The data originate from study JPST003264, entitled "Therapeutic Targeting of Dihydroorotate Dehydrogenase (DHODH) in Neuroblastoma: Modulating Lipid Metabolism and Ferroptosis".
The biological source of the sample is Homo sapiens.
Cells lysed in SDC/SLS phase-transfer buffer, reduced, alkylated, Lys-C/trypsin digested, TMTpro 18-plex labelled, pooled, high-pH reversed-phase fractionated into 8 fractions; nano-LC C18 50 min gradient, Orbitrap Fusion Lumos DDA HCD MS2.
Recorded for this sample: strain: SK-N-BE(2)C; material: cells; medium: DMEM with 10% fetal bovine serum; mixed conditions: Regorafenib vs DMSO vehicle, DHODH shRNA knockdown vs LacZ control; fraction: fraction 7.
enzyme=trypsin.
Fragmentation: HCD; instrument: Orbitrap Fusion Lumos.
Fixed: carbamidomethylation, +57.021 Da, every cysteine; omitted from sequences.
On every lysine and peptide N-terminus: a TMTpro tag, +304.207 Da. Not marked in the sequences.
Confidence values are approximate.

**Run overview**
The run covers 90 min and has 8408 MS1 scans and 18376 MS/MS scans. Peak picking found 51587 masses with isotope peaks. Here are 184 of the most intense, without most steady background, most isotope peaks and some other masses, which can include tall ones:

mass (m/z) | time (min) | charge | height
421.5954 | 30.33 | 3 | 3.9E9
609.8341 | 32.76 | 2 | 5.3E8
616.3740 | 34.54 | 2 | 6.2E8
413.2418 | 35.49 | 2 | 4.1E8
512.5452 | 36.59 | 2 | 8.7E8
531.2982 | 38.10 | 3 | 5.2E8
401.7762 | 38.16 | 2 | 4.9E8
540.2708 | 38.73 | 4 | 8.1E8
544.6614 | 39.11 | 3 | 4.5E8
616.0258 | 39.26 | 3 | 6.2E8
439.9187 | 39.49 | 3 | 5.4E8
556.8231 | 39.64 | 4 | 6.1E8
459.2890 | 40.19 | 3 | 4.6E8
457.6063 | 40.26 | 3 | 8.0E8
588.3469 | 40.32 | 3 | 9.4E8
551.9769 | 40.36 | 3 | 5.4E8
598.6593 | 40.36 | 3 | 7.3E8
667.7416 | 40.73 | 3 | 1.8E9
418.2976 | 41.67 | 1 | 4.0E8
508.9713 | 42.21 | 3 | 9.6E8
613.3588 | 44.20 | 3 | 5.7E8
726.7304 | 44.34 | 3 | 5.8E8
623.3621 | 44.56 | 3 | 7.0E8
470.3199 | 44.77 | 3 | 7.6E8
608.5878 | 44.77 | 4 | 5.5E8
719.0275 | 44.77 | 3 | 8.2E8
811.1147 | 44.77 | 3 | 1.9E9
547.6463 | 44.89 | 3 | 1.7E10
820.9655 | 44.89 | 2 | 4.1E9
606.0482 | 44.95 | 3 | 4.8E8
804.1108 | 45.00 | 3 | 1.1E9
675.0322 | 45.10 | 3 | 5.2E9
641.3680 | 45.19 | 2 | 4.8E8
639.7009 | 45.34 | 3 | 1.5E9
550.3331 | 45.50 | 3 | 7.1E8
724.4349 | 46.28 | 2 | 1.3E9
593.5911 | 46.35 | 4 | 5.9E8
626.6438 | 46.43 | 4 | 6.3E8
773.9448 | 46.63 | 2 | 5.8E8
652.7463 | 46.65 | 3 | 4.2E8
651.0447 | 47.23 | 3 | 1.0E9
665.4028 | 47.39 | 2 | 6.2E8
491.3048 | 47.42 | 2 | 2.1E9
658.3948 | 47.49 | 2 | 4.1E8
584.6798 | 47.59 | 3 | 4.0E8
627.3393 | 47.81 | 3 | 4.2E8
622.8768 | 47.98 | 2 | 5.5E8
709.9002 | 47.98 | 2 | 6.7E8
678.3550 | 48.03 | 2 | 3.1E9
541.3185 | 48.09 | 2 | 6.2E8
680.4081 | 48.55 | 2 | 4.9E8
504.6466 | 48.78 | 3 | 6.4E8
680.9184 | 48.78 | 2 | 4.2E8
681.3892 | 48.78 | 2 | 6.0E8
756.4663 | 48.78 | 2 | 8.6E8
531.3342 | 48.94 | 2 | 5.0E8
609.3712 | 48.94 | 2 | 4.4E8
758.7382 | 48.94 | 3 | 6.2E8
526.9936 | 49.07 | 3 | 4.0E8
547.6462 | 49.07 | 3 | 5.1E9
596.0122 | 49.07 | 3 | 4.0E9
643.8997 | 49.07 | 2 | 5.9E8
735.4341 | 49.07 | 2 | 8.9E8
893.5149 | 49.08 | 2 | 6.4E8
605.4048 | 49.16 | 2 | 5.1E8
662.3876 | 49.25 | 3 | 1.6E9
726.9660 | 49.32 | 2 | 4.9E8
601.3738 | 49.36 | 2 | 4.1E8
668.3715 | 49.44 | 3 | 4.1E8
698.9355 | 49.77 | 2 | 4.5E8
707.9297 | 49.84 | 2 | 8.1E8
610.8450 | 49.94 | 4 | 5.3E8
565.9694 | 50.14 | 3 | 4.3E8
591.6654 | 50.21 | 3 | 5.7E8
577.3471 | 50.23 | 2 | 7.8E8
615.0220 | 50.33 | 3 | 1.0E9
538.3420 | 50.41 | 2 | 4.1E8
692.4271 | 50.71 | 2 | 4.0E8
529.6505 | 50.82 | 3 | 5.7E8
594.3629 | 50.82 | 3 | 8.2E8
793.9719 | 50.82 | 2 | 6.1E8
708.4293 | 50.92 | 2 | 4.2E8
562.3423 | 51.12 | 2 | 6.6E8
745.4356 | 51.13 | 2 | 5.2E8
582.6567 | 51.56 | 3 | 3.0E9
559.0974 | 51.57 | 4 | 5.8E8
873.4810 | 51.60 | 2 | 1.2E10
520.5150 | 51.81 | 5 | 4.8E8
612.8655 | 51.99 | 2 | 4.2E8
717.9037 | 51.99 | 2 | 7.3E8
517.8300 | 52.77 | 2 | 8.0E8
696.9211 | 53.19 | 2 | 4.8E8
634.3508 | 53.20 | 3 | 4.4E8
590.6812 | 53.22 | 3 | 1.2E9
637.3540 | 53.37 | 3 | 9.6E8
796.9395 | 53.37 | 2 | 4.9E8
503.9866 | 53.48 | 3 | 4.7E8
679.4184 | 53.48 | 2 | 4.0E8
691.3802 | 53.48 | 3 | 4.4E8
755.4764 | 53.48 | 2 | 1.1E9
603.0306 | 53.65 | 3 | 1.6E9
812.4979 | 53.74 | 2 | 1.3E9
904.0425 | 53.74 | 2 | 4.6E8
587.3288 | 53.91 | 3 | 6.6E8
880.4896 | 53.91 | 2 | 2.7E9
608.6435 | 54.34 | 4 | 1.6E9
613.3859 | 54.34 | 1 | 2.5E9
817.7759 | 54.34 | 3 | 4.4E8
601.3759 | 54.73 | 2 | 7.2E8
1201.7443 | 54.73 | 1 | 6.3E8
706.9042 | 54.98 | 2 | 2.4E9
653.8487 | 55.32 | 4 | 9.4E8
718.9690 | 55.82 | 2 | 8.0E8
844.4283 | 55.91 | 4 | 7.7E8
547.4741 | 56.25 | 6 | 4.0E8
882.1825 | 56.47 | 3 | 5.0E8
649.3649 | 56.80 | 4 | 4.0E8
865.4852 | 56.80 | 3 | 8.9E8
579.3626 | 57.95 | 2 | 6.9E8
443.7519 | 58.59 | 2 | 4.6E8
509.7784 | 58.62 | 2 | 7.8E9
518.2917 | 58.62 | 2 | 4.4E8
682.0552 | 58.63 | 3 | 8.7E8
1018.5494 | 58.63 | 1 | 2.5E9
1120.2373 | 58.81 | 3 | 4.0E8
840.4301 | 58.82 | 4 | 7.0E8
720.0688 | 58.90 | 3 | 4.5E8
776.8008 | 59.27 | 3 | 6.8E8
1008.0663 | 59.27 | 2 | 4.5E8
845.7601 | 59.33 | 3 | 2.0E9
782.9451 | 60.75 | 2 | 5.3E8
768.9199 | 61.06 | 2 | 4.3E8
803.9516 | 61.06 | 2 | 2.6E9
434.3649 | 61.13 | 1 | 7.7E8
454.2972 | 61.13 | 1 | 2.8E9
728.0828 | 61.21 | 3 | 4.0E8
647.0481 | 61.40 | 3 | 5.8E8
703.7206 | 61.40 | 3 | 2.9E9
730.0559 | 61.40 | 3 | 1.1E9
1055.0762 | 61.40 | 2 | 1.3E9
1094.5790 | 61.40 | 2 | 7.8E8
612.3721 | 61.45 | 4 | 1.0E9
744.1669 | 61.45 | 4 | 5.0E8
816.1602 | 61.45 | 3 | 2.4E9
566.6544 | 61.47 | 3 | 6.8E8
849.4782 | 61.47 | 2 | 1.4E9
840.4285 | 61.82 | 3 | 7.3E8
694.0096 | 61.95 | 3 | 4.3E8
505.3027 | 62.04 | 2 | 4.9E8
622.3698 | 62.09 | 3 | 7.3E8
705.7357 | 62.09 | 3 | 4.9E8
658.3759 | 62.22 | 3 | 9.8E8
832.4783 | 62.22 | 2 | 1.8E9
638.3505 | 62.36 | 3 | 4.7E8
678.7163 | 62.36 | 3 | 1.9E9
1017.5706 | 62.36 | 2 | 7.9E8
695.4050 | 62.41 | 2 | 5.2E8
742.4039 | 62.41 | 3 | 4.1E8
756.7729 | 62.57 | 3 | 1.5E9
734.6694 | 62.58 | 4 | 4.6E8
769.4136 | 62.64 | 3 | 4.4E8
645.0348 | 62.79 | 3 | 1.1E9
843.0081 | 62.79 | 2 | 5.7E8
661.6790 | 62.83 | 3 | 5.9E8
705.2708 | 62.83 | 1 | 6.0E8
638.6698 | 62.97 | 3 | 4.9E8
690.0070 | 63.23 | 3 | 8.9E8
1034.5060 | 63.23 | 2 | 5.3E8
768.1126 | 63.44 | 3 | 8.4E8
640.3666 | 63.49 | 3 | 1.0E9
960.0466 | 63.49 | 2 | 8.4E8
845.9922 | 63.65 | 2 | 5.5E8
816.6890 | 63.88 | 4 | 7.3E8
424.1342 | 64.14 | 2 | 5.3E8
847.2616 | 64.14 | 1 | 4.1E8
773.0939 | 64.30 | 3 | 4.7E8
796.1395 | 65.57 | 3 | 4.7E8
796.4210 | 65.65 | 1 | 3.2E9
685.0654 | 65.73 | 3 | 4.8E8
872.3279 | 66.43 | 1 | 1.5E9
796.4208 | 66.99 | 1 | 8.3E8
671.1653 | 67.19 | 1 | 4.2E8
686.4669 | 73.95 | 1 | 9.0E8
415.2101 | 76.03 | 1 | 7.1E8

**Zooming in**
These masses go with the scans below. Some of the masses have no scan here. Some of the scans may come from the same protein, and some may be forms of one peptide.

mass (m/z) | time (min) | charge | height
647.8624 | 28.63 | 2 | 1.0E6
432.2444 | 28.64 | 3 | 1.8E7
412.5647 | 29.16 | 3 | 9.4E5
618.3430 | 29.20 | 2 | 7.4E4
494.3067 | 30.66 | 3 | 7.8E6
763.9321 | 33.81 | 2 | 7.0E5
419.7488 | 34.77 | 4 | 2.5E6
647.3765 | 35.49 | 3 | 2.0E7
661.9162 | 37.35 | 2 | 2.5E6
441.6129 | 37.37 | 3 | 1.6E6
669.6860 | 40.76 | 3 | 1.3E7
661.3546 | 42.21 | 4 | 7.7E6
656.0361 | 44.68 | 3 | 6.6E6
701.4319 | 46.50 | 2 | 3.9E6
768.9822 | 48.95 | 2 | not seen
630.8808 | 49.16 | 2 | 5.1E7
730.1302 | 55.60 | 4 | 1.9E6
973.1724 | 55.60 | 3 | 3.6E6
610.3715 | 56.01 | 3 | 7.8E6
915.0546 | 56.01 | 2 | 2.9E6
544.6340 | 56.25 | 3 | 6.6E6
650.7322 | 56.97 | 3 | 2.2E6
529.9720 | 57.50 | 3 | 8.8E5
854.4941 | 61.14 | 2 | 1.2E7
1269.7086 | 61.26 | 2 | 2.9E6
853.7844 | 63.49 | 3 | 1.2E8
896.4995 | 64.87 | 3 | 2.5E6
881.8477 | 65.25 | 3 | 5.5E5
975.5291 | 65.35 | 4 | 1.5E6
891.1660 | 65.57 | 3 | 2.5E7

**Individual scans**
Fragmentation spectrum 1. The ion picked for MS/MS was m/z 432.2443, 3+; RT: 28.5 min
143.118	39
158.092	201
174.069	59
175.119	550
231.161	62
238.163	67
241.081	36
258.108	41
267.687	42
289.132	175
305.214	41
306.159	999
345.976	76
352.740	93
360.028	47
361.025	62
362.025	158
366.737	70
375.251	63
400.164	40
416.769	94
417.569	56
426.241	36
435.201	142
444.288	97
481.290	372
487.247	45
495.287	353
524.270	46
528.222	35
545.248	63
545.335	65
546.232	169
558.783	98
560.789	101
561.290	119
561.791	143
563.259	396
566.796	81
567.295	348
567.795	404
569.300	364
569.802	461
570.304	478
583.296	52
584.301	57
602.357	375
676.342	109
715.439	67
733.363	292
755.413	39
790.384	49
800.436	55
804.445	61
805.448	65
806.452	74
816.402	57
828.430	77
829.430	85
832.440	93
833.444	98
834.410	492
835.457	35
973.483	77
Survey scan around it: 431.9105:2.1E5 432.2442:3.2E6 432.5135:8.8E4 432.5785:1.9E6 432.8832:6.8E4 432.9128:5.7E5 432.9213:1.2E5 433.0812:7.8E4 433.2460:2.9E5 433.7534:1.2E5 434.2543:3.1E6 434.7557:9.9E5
Peaks accounted for: 158.092 y1-NH3; 175.119 y1; 231.161 b1(2+); 258.108 int QE; 289.132 y2-NH3; 305.214 whole tag; 306.159 y2; 366.737 b4(2+); 426.241 precursor-H2O(3+); 435.201 y3; 495.287 b6(2+); 545.248 y4-H2O; 545.335 b2-NH3; 546.232 y4-NH3; 563.259 y4; 602.357 b3-NH3; 676.342 y5; 715.439 b4-NH3; 733.363 y6; 816.402 y7-H2O; 834.410 y7
Sequence: RTGIQEMR
Est. probability: 0.99

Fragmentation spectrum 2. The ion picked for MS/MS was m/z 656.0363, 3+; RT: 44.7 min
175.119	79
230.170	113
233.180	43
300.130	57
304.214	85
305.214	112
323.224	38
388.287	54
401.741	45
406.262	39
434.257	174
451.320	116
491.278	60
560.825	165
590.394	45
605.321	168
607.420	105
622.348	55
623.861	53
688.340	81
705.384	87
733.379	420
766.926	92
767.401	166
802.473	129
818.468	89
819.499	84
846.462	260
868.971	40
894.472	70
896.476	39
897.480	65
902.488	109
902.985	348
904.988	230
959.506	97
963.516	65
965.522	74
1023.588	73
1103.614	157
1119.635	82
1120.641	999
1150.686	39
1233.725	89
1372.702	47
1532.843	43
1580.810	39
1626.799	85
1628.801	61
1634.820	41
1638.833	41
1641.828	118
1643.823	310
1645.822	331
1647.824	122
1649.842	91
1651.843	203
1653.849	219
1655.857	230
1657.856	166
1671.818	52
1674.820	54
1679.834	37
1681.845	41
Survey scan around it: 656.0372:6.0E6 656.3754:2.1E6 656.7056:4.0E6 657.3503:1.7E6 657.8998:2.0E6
Peaks accounted for: 300.130 int GNQ; 304.214 y2(2+); 305.214 whole tag; 401.741 y4-NH3(2+); 406.262 a1; 434.257 b1; 451.320 y1; 491.278 b2; 560.825 y7(2+); 590.394 y2-NH3; 605.321 b3; 607.420 y2; 705.384 a4; 733.379 b4; 766.926 y11(2+); 802.473 y4-NH3; 818.468 a5; 819.499 y4; 846.462 b5; 1023.588 y6; 1103.614 y7-NH3; 1120.641 y7; 1233.725 y8; 1532.843 y11
Sequence: EGNQIPGFPDRK
Est. probability: 0.99

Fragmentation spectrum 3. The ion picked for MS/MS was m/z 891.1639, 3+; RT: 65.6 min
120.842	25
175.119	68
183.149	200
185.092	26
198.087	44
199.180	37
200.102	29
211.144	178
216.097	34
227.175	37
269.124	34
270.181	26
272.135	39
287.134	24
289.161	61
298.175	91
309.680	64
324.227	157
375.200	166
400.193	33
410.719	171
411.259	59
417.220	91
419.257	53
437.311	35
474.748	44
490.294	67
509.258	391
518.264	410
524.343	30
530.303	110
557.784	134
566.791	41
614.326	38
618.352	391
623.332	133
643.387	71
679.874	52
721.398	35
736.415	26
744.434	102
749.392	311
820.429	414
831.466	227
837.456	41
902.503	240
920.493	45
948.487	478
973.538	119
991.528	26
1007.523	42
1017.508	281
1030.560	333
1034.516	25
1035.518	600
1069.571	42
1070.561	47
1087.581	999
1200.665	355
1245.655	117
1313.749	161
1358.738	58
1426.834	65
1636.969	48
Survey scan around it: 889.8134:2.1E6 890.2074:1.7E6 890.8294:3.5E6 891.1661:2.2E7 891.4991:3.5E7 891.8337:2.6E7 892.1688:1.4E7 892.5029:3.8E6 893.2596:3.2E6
Peaks accounted for: 175.119 y1; 183.149 int PI-CO; 185.092 int SP; 198.087 int QS-H2O; 199.180 int IL-CO; 200.102 int AQ; 211.144 int PI; 216.097 int QS; 227.175 int IL; 269.124 int AQS-H2O; 272.135 y2-NH3; 287.134 int AQS; 289.161 y2; 298.175 int SPI; 324.227 int PIL; 400.193 y3-NH3; 411.259 int SPIL; 417.220 y3; 419.257 b1; 437.311 int PILL; 490.294 b2; 530.303 y4; 618.352 b3; 643.387 y5; 721.398 a4; 744.434 y6; 749.392 b4; 820.429 b5; 831.466 y7; 902.503 y8; 920.493 a6; 948.487 b6; 973.538 y9; 1007.523 a7; 1017.508 b7-H2O; 1030.560 y10; 1035.518 b7; 1069.571 y11-H2O; 1070.561 y11-NH3; 1087.581 y11; 1200.665 y12; 1245.655 b9; 1313.749 y13; 1358.738 b10; 1426.834 y14; 1636.969 y16
Sequence: NAQMAQSPILLLGGAASTLLQNR
Est. probability: 0.99

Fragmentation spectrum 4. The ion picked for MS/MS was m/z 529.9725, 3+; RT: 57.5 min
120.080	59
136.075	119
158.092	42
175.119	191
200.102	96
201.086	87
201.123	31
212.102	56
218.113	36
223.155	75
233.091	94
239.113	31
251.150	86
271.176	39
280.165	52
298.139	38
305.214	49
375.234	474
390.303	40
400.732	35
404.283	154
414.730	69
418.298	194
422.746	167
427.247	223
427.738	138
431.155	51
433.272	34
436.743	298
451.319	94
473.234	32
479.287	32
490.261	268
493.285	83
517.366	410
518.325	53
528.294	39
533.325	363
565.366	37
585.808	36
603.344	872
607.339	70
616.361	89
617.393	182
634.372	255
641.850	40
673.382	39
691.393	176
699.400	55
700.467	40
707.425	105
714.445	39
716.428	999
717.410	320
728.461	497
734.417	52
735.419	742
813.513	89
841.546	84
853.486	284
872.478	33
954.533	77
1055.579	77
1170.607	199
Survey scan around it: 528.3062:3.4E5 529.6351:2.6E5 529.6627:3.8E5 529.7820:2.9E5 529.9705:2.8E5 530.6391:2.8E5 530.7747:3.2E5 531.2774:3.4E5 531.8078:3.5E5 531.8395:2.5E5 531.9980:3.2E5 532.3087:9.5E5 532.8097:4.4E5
Peaks accounted for: 158.092 y1-NH3; 175.119 y1; 201.123 int SL; 223.155 int HL-CO; 239.113 int TH; 251.150 int HL; 271.176 y2-NH3; 305.214 whole tag; 375.234 y3; 390.303 a1; 418.298 b1; 427.247 y7(2+); 427.738 b5-H2O(2+); 436.743 b5(2+); 473.234 y4-NH3; 490.261 y4; 493.285 b6(2+); 528.294 y9(2+); 533.325 b2; 585.808 y10(2+); 603.344 y5; 607.339 b8(2+); 616.361 b3-H2O; 634.372 b3; 641.850 b9-H2O(2+); 699.400 y6-NH3; 707.425 a4; 716.428 y6; 717.410 b4-H2O; 735.419 b4; 853.486 y7; 872.478 b5; 954.533 y8; 1055.579 y9; 1170.607 y10
Sequence: IDTTHLLDSLR
Est. probability: 0.99

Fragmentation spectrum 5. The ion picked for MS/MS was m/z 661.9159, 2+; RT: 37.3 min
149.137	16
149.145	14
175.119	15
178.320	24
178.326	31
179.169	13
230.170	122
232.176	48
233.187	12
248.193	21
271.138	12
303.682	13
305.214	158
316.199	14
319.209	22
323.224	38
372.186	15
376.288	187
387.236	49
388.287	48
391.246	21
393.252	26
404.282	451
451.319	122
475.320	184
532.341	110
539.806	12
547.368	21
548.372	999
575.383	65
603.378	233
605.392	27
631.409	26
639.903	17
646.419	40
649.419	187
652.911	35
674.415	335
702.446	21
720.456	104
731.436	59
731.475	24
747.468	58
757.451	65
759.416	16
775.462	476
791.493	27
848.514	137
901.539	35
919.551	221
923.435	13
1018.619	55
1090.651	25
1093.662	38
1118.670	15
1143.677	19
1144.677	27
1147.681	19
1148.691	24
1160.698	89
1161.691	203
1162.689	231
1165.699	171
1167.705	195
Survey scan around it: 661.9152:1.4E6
Peaks accounted for: 271.138 int AGAA; 305.214 whole tag; 376.288 a1; 404.282 b1; 451.319 y1; 475.320 b2; 532.341 b3; 548.372 y2; 575.383 a4; 603.378 b4; 631.409 y3-H2O; 646.419 a5; 649.419 y3; 652.911 precursor-H2O(2+); 674.415 b5; 702.446 y4-H2O; 720.456 y4; 747.468 a6; 757.451 b6-H2O; 775.462 b6; 791.493 y5; 848.514 y6; 901.539 y7-H2O; 919.551 y7
Sequence: VAGAATPK
Est. probability: 0.99

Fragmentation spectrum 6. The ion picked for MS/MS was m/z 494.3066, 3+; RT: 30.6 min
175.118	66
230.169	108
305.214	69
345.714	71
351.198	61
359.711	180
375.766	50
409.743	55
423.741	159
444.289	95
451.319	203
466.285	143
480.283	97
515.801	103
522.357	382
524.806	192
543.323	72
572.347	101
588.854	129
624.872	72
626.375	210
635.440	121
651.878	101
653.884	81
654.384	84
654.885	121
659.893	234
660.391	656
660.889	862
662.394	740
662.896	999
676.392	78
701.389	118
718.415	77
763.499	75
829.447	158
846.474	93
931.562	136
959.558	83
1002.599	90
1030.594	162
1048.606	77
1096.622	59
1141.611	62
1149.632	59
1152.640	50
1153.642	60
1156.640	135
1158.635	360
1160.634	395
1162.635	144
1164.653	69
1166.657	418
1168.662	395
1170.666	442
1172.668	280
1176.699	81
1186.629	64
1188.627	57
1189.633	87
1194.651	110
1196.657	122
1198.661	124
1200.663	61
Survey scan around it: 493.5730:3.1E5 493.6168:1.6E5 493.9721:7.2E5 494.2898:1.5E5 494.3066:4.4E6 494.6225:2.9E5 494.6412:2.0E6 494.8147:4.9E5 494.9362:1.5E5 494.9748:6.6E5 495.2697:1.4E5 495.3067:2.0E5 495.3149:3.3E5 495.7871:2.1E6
Peaks accounted for: 305.214 whole tag; 351.198 b3-NH3(2+); 359.711 b3(2+); 423.741 b4(2+); 451.319 y1; 480.283 b5(2+); 515.801 b6(2+); 522.357 y2; 572.347 b2-NH3; 635.440 y3; 701.389 b3-NH3; 718.415 b3; 763.499 y4; 829.447 b4-NH3; 846.474 b4; 931.562 a5; 959.558 b5; 1002.599 a6; 1030.594 b6
Sequence: RQEQIAK
Est. probability: 0.60
Next best: anything else (confidence 0.40)

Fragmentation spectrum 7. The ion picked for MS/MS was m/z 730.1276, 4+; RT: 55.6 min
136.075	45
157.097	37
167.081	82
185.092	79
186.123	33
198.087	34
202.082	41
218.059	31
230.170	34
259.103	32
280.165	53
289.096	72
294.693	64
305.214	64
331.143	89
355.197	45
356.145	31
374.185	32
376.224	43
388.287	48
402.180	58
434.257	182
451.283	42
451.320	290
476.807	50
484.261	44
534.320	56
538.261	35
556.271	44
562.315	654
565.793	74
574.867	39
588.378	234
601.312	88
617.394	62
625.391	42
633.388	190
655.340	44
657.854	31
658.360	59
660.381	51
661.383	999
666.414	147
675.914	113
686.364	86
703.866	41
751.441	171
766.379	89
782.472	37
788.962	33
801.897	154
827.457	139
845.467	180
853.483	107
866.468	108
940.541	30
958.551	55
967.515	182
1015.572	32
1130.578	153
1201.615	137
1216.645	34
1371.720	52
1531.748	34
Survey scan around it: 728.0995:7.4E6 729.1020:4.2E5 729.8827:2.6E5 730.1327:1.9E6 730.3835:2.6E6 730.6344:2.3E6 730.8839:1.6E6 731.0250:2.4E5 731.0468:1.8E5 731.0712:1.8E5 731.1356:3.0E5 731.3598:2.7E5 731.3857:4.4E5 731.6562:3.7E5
Peaks accounted for: 136.075 Imm-Y; 157.097 int PS-CO; 167.081 int PS-H2O; 185.092 int PS; 202.082 int SN; 218.059 int CG; 259.103 int GSN; 289.096 int ACG; 294.693 y2(2+); 305.214 whole tag; 331.143 int VAC; 355.197 int PSLG; 376.224 y3(2+); 402.180 int ACGL; 434.257 b1; 451.320 y1; 484.261 y5(2+); 534.320 a2; 556.271 int PSLGSN; 562.315 b2; 565.793 y6(2+); 588.378 y2; 601.312 y7(2+); 633.388 a3; 657.854 y8(2+); 661.383 b3; 686.364 y9(2+); 751.441 y3; 766.379 y10(2+); 801.897 y11(2+); 827.457 b5-H2O; 845.467 b5; 866.468 y4; 940.541 b6-H2O; 958.551 b6; 967.515 y5; 1015.572 b7; 1130.578 y6; 1201.615 y7; 1216.645 b9; 1371.720 y9; 1531.748 y10
Sequence: EQVPSLGSNVACGLAYTDYHK
Est. probability: 0.99

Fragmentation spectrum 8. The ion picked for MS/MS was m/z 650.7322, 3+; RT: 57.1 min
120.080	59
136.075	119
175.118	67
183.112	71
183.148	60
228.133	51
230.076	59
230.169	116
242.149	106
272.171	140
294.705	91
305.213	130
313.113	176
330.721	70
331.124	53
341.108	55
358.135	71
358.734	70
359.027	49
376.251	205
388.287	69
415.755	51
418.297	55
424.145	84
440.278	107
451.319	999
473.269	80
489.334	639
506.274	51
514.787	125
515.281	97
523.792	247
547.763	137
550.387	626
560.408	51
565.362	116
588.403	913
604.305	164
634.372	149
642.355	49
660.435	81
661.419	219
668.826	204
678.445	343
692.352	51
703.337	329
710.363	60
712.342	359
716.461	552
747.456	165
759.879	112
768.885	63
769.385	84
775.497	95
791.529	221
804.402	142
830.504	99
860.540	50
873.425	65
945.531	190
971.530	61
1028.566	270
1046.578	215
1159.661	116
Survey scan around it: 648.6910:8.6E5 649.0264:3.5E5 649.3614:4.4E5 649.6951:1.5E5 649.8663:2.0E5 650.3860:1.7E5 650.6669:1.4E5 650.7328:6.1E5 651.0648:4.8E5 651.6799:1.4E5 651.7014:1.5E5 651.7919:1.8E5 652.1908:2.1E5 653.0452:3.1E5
Peaks accounted for: 228.133 int VQ; 230.076 int ND; 242.149 int LQ; 305.213 whole tag; 313.113 int NDT-H2O; 331.124 int NDT; 358.135 int QND; 376.251 b1; 451.319 y1; 489.334 b2; 550.387 y2; 560.408 a3; 588.403 b3; 660.435 y3-H2O; 661.419 y3-NH3; 678.445 y3; 716.461 b4; 791.529 y4; 830.504 b5; 945.531 b6; 1028.566 b7-H2O; 1046.578 b7; 1159.661 b8
Sequence: ALVQNDTLLQVK
Est. probability: 0.99

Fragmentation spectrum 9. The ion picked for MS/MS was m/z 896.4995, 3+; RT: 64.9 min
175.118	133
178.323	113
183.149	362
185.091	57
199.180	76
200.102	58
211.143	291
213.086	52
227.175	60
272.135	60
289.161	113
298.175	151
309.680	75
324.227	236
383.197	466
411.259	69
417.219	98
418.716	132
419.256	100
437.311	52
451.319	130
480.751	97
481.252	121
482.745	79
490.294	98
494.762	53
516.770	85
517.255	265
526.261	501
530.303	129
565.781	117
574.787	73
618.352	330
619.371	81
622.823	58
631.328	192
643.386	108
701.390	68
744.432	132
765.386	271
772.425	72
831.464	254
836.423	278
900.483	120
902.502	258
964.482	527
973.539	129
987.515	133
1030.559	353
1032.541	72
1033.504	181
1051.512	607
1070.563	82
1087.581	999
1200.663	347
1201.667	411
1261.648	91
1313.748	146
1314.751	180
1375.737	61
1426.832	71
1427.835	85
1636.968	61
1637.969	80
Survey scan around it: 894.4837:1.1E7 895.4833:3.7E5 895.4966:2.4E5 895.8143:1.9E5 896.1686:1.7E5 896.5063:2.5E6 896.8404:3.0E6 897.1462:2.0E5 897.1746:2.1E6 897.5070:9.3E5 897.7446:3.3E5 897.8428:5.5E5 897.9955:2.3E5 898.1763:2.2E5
Compared with scan 3, the neutral mass is about 16.01 Da heavier. The peaks in common include scan 3's y8, y9, y10, y11, y12, y13, y14 and y16. Moved by the same mass: scan 3's b4 to 765.386, b5 to 836.423, b6 to 964.482, b7 to 1051.512, b9 to 1261.648.
Peaks accounted for: 175.118 y1; 183.149 int PI-CO; 185.091 int SP; 199.180 int IL-CO; 200.102 int AQ; 211.143 int PI; 227.175 int IL; 272.135 y2-NH3; 289.161 y2; 298.175 int SPI; 324.227 int PIL; 411.259 int SPIL; 417.219 y3; 419.256 b1; 437.311 int PILL; 490.294 b2; 530.303 y4; 618.352 b3; 643.386 y5; 701.390 b4-CH4SO; 744.432 y6; 765.386 b4; 772.425 b5-CH4SO; 831.464 y7; 836.423 b5; 900.483 b6-CH4SO; 902.502 y8; 964.482 b6; 973.539 y9; 987.515 b7-CH4SO; 1030.559 y10; 1033.504 b7-H2O; 1051.512 b7; 1070.563 y11-NH3; 1087.581 y11; 1200.663 y12; 1201.667 y12 M+1; 1261.648 b9; 1313.748 y13; 1314.751 y13 M+1; 1426.832 y14; 1427.835 y14 M+1; 1636.968 y16; 1637.969 y16 M+1
Sequence: NAQM[Oxidation]AQSPILLLGGAASTLLQNR
Est. probability: 0.99

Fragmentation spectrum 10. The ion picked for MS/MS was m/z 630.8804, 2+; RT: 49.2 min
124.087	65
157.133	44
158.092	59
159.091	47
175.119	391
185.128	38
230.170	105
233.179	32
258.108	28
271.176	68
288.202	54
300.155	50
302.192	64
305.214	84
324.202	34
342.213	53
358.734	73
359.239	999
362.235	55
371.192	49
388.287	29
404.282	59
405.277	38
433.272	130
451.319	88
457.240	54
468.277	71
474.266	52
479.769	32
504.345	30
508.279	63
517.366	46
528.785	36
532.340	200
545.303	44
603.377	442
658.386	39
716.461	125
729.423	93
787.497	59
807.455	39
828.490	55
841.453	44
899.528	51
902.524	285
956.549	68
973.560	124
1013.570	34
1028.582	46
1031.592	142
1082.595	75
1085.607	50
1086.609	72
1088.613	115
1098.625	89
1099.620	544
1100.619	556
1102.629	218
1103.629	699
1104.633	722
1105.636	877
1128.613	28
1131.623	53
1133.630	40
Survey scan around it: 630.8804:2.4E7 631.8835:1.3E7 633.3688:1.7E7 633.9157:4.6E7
Peaks accounted for: 158.092 y1-NH3; 175.119 y1; 258.108 int ADA; 271.176 y2-NH3; 288.202 y2; 300.155 int IAD; 305.214 whole tag; 342.213 y3-NH3; 359.239 y3; 362.235 b1; 371.192 int AIAD; 405.277 a2; 433.272 b2; 457.240 y4-NH3; 474.266 y4; 504.345 a3; 532.340 b3; 545.303 y5; 603.377 b4; 658.386 y6; 716.461 b5; 729.423 y7; 787.497 b6; 828.490 y8; 899.528 y9; 902.524 b7; 973.560 b8
Sequence: GAVAIADAIR
Est. probability: 0.99

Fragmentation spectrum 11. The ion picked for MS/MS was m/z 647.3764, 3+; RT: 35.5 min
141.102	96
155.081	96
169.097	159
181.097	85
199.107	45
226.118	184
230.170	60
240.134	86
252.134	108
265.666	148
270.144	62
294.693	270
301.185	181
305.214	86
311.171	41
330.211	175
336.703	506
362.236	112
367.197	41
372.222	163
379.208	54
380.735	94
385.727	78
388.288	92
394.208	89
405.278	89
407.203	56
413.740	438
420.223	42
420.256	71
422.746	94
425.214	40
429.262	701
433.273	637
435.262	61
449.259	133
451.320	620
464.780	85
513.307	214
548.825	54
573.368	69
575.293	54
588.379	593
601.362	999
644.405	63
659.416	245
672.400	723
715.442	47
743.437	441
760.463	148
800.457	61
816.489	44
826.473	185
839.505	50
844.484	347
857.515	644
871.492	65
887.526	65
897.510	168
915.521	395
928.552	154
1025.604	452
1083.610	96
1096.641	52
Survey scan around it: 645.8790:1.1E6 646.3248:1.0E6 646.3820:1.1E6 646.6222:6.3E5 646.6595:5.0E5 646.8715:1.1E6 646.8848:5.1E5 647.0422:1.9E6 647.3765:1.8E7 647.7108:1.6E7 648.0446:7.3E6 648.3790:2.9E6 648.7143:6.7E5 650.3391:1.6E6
Peaks accounted for: 141.102 int AP-CO; 169.097 int AP; 181.097 int PT-H2O; 199.107 int PT; 240.134 int APA; 252.134 int TAP-H2O; 270.144 int TAP; 294.693 y2(2+); 305.214 whole tag; 311.171 int APAA; 330.211 y3(2+); 362.236 b1; 367.197 int PAPT; 372.222 y4-NH3(2+); 380.735 y4(2+); 405.278 a2; 407.203 int PTAH; 420.256 y5-H2O(2+); 429.262 y5(2+); 433.273 b2; 451.320 y1; 464.780 y6(2+); 513.307 y7(2+); 548.825 y8(2+); 573.368 a4; 575.293 int PAPTAH; 588.379 y2; 601.362 b4; 644.405 a5; 659.416 y3; 672.400 b5; 715.442 a6; 743.437 b6; 760.463 y4; 816.489 a7; 826.473 b7-H2O; 839.505 y5-H2O; 844.484 b7; 857.515 y5; 887.526 a8; 897.510 b8-H2O; 915.521 b8; 928.552 y6; 1025.604 y7; 1083.610 b10; 1096.641 y8
Sequence: GAPAAATAPAPTAHK
Est. probability: 0.99

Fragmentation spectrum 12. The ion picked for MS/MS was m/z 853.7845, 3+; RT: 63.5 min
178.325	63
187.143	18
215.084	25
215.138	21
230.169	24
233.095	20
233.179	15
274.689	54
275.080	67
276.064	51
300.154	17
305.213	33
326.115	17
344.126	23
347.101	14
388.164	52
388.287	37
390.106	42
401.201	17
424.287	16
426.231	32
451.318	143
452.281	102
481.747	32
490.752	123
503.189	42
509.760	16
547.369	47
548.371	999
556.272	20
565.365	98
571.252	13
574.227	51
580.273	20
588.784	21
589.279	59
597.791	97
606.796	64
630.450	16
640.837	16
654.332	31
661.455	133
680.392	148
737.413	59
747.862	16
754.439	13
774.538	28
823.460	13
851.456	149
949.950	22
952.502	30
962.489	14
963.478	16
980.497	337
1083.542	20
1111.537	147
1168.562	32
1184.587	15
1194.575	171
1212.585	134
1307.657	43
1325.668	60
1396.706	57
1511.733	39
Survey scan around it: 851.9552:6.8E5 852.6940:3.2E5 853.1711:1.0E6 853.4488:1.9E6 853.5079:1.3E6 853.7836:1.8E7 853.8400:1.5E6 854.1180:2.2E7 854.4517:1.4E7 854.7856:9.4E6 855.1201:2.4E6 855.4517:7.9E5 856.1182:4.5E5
Peaks accounted for: 187.143 int TL-CO; 215.084 int MT-H2O; 215.138 int TL; 233.095 int MT; 274.689 y2(2+); 275.080 int CN; 276.064 int DC; 300.154 int LAD; 305.213 whole tag; 347.101 int ADC; 388.164 int CNL; 390.106 int DCN; 401.201 int TLAD; 424.287 a1; 451.318 y1; 452.281 b1; 503.189 int DCNL; 548.371 y2; 565.365 b2; 661.455 y3; 680.392 b3; 737.413 b4; 774.538 y4; 823.460 a5; 851.456 b5; 952.502 a6; 962.489 b6-H2O; 963.478 b6-NH3; 980.497 b6; 1083.542 a7; 1111.537 b7; 1184.587 a8; 1194.575 b8-H2O; 1212.585 b8; 1307.657 b9-H2O; 1325.668 b9; 1396.706 b10; 1511.733 b11
Sequence: FLDGNEMTLADCNLLPK
Est. probability: 0.99

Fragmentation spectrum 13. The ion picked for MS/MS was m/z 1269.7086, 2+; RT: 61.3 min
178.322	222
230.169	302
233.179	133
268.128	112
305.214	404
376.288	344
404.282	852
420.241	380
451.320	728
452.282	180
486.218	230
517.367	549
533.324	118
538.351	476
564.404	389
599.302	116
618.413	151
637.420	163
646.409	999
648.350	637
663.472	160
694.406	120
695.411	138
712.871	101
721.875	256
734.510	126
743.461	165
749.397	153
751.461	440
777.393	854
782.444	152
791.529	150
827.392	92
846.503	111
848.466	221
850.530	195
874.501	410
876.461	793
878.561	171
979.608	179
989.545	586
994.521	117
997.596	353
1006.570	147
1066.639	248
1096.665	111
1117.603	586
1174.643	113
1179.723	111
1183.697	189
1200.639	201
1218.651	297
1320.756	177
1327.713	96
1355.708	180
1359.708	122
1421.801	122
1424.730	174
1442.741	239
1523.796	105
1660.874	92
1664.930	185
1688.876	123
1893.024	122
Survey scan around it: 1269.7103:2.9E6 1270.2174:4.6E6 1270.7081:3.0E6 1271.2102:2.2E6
Peaks accounted for: 305.214 whole tag; 420.241 b1; 451.320 y1; 533.324 b2; 538.351 y2; 637.420 y3; 648.350 b3; 712.871 b10-H2O(2+); 721.875 b10(2+); 749.397 a4; 751.461 y4; 777.393 b4; 848.466 a5; 850.530 y5; 876.461 b5; 989.545 b6; 997.596 y6; 1096.665 y7; 1117.603 b7; 1183.697 y8; 1200.639 b8-H2O; 1218.651 b8; 1320.756 y9; 1327.713 a9; 1355.708 b9; 1421.801 y10; 1424.730 b10-H2O; 1442.741 b10; 1523.796 b11-H2O; 1660.874 a12; 1688.876 b12
Sequence: DLDEVLQTHSVFVNVSK
Est. probability: 0.99

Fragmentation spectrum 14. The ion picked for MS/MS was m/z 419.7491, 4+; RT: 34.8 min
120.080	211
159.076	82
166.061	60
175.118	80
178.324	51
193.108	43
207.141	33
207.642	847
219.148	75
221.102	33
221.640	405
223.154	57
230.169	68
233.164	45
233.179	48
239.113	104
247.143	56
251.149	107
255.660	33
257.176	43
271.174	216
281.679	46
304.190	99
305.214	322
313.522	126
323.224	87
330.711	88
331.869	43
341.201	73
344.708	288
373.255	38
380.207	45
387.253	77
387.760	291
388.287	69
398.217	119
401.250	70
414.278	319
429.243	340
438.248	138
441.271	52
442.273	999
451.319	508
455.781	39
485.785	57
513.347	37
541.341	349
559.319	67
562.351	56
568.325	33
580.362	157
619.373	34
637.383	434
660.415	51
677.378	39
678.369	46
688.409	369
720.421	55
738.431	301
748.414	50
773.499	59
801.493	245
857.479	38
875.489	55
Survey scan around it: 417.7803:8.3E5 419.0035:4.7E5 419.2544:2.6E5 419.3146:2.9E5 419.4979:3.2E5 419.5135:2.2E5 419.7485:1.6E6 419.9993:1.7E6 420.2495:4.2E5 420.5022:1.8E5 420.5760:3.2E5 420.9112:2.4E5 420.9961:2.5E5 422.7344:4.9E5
Peaks accounted for: 120.080 Imm-F; 159.076 int TG; 219.148 int VF-CO; 221.102 int HT-H2O; 221.640 b1(2+); 223.154 int IH-CO; 239.113 int HT; 247.143 int VF; 251.149 int IH; 271.174 b2(2+); 281.679 y2-H2O(2+); 305.214 whole tag; 313.522 b5(3+); 344.708 b3(2+); 398.217 int FIH; 401.250 b4(2+); 414.278 a1; 429.243 y5-H2O(2+); 438.248 y5(2+); 442.273 b1; 451.319 y1; 485.785 y6-H2O(2+); 513.347 a2; 541.341 b2; 559.319 y7-H2O(2+); 562.351 y2-H2O; 568.325 y7(2+); 580.362 y2; 619.373 y3-H2O; 637.383 y3; 660.415 a3; 688.409 b3; 720.421 y4-H2O; 738.431 y4; 773.499 a4; 801.493 b4; 857.479 y5-H2O; 875.489 y5
Sequence: HVFIHTGEK
Est. probability: 0.99

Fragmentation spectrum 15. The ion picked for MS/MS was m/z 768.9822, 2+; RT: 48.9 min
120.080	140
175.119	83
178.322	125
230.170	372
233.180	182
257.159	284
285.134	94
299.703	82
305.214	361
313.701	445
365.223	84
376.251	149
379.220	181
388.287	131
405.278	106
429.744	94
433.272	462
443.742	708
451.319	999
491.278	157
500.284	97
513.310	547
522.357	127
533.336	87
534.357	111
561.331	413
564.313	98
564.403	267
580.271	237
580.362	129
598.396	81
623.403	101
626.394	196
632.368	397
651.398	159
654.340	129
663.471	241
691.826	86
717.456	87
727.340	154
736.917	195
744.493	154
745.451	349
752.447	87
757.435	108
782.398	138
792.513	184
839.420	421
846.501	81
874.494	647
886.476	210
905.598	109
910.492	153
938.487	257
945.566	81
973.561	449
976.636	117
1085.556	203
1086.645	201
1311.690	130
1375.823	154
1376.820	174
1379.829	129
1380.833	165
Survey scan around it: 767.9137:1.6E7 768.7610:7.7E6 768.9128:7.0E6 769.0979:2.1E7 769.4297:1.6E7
Peaks accounted for: 305.214 whole tag; 405.278 a1; 433.272 b1; 451.319 y1; 533.336 a2; 561.331 b2; 564.403 y2; 632.368 b3; 663.471 y3; 717.456 a4; 745.451 b4; 792.513 y4; 846.501 a5; 874.494 b5; 905.598 y5; 945.566 a6; 973.561 b6; 976.636 y6; 1086.645 b7
Sequence: QQALEVIK
Est. probability: 0.99

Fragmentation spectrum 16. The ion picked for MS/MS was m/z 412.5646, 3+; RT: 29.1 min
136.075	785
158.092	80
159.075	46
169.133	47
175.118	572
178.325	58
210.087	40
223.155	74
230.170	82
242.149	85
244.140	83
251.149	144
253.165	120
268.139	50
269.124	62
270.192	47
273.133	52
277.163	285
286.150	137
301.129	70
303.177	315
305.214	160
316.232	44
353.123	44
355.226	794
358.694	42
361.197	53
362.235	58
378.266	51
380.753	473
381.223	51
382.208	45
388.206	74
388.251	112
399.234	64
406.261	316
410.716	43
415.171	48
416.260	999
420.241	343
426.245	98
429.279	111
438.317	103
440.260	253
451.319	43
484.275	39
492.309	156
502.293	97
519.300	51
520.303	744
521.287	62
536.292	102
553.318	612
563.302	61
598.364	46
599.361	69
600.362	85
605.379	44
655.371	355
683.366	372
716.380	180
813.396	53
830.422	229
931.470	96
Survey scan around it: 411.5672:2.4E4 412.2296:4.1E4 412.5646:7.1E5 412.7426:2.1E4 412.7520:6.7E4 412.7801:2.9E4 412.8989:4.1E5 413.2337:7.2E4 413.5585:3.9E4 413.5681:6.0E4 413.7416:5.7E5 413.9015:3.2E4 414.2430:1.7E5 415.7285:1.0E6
Peaks accounted for: 136.075 Imm-Y; 158.092 y1-NH3; 175.118 y1; 223.155 int HL-CO; 242.149 int LQ; 251.149 int HL; 273.133 int YH-CO; 277.163 y4(2+); 286.150 y2-NH3; 301.129 int YH; 303.177 y2; 305.214 whole tag; 358.694 y5(2+); 378.266 a1; 399.234 y3-NH3; 406.261 b1; 410.716 b4(2+); 415.171 int NYH; 416.260 y3; 492.309 a2; 502.293 b2-H2O; 520.303 b2; 536.292 y4-NH3; 553.318 y4; 655.371 a3; 683.366 b3; 716.380 y5; 813.396 y6-NH3; 830.422 y6
Sequence: TNYHLQR
Est. probability: 0.99

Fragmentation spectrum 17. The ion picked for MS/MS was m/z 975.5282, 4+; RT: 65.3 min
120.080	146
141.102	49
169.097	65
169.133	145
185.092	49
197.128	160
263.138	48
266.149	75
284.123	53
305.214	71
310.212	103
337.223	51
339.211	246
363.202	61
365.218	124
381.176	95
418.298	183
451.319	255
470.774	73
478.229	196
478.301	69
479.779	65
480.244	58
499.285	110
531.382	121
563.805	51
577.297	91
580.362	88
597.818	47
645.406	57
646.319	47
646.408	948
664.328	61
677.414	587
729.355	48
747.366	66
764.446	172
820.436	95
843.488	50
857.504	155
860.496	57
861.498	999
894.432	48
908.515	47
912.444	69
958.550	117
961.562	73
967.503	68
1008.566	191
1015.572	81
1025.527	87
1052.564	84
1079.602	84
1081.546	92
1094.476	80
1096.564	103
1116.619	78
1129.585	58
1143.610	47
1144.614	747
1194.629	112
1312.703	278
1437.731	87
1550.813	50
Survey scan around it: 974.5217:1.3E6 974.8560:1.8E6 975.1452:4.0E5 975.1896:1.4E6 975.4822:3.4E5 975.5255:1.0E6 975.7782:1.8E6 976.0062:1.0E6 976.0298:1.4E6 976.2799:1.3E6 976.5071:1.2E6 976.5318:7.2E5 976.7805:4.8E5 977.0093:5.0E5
Peaks accounted for: 120.080 Imm-F; 141.102 int PA-CO; 169.097 int PA; 169.133 int PV-CO; 185.092 int SP; 197.128 int PV; 266.149 int PAP; 284.123 int GEP; 305.214 whole tag; 310.212 int PVL; 339.211 y3(2+); 363.202 int PPPA; 365.218 int PAPV; 381.176 int PPAD; 418.298 b1; 451.319 y1; 478.229 int PPPAD; 478.301 int PAPVL; 480.244 int PPADV; 531.382 b2; 577.297 int PPPADV; 580.362 y2; 646.408 b3; 677.414 y3; 764.446 y4; 843.488 y5-H2O; 857.504 b5; 861.498 y5; 958.550 b6; 1008.566 y6; 1015.572 b7; 1052.564 y17(2+); 1079.602 y7; 1116.619 a8; 1144.614 b8; 1312.703 b10
Sequence: ILDPNTGEPAPVLSSPPPADVSTFLAFPSPEK
Est. probability: 0.99

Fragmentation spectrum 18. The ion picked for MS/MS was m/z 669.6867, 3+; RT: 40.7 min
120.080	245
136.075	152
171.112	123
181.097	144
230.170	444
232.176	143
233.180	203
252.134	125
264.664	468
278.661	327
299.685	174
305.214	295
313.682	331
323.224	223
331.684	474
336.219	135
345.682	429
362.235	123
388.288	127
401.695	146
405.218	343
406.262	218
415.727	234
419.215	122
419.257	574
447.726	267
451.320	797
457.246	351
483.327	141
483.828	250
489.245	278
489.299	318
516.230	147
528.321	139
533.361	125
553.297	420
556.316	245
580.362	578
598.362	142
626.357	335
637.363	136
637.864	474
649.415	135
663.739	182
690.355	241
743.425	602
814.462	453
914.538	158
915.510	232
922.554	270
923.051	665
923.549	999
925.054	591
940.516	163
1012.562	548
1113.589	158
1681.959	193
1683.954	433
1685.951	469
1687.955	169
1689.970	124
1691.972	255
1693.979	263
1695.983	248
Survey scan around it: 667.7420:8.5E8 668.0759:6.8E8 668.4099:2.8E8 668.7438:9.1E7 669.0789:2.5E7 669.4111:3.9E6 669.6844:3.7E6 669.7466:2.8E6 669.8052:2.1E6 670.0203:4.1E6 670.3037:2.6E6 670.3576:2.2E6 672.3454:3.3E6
Peaks accounted for: 120.080 Imm-F; 136.075 Imm-Y; 305.214 whole tag; 345.682 b3(2+); 406.262 b1; 419.215 b4(2+); 447.726 b5(2+); 451.320 y1; 489.245 b6-H2O(2+); 489.299 b2-CH4SO; 553.297 b2; 580.362 y2; 626.357 b3-CH4SO; 690.355 b3; 743.425 y3; 814.462 y4; 915.510 y5; 1012.562 y6
Sequence: TM[Oxidation]HFGTPTAYEK
Est. probability: 0.99

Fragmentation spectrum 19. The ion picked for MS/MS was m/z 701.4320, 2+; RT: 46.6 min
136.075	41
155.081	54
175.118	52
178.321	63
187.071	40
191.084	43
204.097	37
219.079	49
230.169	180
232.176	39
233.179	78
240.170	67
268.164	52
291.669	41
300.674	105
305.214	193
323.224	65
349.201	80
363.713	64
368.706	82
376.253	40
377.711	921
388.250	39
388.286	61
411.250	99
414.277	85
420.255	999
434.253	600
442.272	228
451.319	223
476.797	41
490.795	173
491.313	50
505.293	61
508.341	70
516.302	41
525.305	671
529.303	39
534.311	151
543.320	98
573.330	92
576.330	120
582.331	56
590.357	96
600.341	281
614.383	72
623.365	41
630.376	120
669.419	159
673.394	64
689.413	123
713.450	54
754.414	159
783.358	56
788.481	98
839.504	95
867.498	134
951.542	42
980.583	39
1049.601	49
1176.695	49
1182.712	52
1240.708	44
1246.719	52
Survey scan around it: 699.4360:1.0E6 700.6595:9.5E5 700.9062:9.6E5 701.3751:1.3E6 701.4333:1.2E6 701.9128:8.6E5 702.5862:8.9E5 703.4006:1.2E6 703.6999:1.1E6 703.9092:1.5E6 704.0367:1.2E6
Peaks accounted for: 136.075 Imm-Y; 305.214 whole tag; 376.253 b1; 451.319 y1; 505.293 b2; 576.330 b3; 614.383 y2; 689.413 b4; 713.450 y3; 788.481 b5; 951.542 b6
Sequence: AEAIVYK
Est. probability: 0.90

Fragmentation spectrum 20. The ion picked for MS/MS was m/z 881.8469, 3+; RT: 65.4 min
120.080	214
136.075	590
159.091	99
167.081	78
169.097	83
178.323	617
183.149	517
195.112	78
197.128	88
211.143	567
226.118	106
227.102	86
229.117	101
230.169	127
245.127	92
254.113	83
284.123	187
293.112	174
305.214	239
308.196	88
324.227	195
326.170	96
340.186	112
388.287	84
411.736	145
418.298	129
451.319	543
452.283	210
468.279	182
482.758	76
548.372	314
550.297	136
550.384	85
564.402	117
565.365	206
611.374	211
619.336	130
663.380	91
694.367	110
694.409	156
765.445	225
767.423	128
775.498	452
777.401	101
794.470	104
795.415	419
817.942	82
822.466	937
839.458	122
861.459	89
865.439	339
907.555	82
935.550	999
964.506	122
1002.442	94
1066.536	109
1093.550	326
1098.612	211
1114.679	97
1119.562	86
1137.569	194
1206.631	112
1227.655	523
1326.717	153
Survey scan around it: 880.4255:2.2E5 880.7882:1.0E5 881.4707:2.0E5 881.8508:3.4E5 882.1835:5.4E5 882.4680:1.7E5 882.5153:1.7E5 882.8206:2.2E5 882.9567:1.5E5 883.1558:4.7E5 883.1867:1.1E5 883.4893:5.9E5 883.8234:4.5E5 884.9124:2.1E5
Peaks accounted for: 305.214 whole tag; 451.319 y1; 550.297 b2; 550.384 y2; 663.380 b3; 775.498 y4; 865.439 b5; 964.506 b6; 1093.550 b7; 1114.679 y7; 1206.631 b8
Sequence: MNLSDVELIPLPLEPQVK
Est. probability: 0.99

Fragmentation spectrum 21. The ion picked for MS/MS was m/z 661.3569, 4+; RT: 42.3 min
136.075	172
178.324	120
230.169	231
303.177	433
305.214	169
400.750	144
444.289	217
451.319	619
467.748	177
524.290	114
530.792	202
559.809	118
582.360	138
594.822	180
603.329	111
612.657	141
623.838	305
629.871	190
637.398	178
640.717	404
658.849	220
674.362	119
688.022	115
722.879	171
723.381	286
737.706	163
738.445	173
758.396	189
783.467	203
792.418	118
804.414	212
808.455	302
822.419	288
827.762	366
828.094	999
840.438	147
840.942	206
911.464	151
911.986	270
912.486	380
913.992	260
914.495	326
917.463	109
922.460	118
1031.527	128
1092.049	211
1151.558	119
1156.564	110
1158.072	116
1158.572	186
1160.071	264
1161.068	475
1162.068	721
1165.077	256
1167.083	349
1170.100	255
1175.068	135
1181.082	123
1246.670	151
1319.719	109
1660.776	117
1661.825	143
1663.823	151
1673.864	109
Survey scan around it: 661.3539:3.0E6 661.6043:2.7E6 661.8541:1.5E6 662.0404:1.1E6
Peaks accounted for: 136.075 Imm-Y; 305.214 whole tag; 400.750 b4(2+); 451.319 y1; 530.792 b6(2+); 582.360 y2; 594.822 b7(2+); 658.849 b8(2+); 722.879 b9(2+); 723.381 b9(2+) M+1; 758.396 b10(2+); 783.467 b4-NH3; 808.455 y4; 1661.825 b11-NH3
Sequence: RPLEMEQQQAYRPEMK
Est. probability: 0.99

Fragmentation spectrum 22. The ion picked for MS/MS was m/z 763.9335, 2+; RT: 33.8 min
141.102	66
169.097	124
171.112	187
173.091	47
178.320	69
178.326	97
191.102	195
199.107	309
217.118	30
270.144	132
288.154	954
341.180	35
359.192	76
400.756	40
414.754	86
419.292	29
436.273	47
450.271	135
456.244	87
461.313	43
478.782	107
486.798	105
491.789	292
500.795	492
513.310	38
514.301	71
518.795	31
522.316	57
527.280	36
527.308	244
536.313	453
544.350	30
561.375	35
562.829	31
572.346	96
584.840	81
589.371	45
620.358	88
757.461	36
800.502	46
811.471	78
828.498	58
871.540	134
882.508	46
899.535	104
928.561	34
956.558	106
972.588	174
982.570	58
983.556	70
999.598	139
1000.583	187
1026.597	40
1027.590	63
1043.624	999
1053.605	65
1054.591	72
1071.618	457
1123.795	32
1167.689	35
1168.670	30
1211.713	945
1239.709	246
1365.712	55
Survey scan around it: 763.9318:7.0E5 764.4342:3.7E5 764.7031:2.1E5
Peaks accounted for: 141.102 int AP-CO; 169.097 int AP; 171.112 int PT-CO; 173.091 y2-H2O; 191.102 y2; 199.107 int PT; 270.144 y3-H2O; 288.154 y3; 341.180 y4-H2O; 359.192 y4; 450.271 b7(2+); 456.244 y5; 461.313 b1; 491.789 b8-H2O(2+); 500.795 b8(2+); 527.280 y6; 527.308 b9-H2O(2+); 536.313 b9(2+); 561.375 a3; 572.346 b3-NH3; 584.840 b10(2+); 589.371 b3; 620.358 b11(2+); 757.461 b5; 800.502 a6; 811.471 b6-NH3; 828.498 b6; 871.540 a7; 882.508 b7-NH3; 899.535 b7; 972.588 a8; 982.570 b8-H2O; 983.556 b8-NH3; 1000.583 b8; 1043.624 a9; 1053.605 b9-H2O; 1054.591 b9-NH3; 1071.618 b9; 1168.670 b10; 1211.713 a11; 1239.709 b11
Sequence: RGAPAAATAPAPTA
Est. probability: 0.99

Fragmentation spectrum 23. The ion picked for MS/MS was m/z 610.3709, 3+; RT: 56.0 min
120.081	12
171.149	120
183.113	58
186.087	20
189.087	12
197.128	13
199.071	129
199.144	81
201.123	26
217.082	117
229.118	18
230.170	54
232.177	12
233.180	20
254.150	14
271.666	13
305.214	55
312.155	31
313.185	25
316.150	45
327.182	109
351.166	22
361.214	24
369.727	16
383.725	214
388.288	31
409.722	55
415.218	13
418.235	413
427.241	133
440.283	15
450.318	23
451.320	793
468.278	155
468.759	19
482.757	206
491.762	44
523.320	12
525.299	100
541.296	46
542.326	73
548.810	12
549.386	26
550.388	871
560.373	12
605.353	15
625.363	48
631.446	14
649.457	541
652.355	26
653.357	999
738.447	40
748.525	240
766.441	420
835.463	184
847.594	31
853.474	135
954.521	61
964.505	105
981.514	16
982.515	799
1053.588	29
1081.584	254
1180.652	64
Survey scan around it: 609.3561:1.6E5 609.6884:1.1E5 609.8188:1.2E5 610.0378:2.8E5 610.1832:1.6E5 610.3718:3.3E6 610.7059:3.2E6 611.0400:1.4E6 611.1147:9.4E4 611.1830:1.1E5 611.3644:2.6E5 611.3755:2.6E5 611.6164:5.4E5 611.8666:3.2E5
Peaks accounted for: 171.149 int VV-CO; 183.113 int IS-H2O; 186.087 int GQ; 189.087 int SE-CO; 199.071 int SE-H2O; 199.144 int VV; 201.123 int IS; 217.082 int SE; 229.118 int EV; 305.214 whole tag; 316.150 int SEV; 415.218 int SEVV; 440.283 a1; 451.320 y1; 468.278 b1; 525.299 b2; 550.388 y2; 625.363 a3; 631.446 y3-H2O; 649.457 y3; 653.357 b3; 738.447 a4; 748.525 y4; 766.441 b4; 835.463 b5-H2O; 847.594 y5; 853.474 b5; 954.521 a6; 964.505 b6-H2O; 982.515 b6; 1053.588 a7; 1081.584 b7; 1180.652 b8
Sequence: YGQISEVVVVK
Est. probability: 0.99

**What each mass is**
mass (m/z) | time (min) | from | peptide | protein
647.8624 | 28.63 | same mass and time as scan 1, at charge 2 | RTGIQEMR | SF3B2
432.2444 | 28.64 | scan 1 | RTGIQEMR | SF3B2
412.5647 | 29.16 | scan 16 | TNYHLQR | ZNF148
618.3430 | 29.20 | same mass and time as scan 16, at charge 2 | TNYHLQR | ZNF148
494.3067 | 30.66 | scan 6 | RQEQIAK (uncertain) | -
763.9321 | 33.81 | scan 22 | RGAPAAATAPAPTA | H1-10
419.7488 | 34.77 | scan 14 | HVFIHTGEK | ZNF148
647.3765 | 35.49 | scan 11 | GAPAAATAPAPTAHK | H1-10
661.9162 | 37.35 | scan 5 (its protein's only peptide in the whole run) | VAGAATPK | H1-3 (rests on one peptide)
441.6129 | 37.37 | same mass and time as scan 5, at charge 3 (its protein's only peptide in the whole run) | VAGAATPK | H1-3 (rests on one peptide)
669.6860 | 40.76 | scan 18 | TM[Oxidation]HFGTPTAYEK | XPNPEP1
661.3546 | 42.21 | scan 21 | RPLEMEQQQAYRPEMK | HNRNPUL1
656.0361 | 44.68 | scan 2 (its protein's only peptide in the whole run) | EGNQIPGFPDRK | RABL3 (rests on one peptide)
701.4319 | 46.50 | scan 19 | AEAIVYK | MRPS9
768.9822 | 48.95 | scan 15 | QQALEVIK | SBDS
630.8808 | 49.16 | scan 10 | GAVAIADAIR | RANGAP1
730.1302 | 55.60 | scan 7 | EQVPSLGSNVACGLAYTDYHK | ILVBL
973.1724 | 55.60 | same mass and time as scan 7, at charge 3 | EQVPSLGSNVACGLAYTDYHK | ILVBL
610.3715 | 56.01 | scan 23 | YGQISEVVVVK | CIRBP
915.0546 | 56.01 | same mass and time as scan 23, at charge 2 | YGQISEVVVVK | CIRBP
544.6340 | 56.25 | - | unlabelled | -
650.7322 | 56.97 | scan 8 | ALVQNDTLLQVK | H1-10
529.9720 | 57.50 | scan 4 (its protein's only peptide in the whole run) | IDTTHLLDSLR | DPH1 (rests on one peptide)
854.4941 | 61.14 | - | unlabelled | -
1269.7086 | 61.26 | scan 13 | DLDEVLQTHSVFVNVSK | SBDS
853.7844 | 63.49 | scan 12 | FLDGNEMTLADCNLLPK | CLIC4
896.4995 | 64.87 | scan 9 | NAQM[Oxidation]AQSPILLLGGAASTLLQNR | ILVBL
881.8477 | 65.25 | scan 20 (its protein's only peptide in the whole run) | MNLSDVELIPLPLEPQVK | PIK3C3 (rests on one peptide)
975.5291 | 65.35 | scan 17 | ILDPNTGEPAPVLSSPPPADVSTFLAFPSPEK | RANGAP1
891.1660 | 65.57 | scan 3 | NAQMAQSPILLLGGAASTLLQNR | ILVBL

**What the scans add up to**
- Scans 3, 7 and 9: 2 peptides of 2-hydroxyacyl-CoA lyase 2 (ILVBL, A1L0T0). These scans cover residues 135-157 and 557-577 of its 632 residues.
- Scans 8, 11 and 22: 3 peptides of Histone H1.10 (H1-10, Q92522). These scans cover residues 95-106 and 128-143 of its 213 residues.
- Scans 10 and 17: 2 peptides of Ran GTPase-activating protein 1 (RANGAP1, P46060). These scans cover residues 280-289 and 414-445 of its 587 residues.
- Scans 13 and 15: 2 peptides of Ribosome maturation protein SBDS (SBDS, Q9Y3A5). These scans cover residues 46-62 and 152-159 of its 250 residues.
- Scans 14 and 16: 2 peptides of Zinc finger protein 148 (ZNF148, Q9UQR1). These scans cover residues 182-197 of its 794 residues.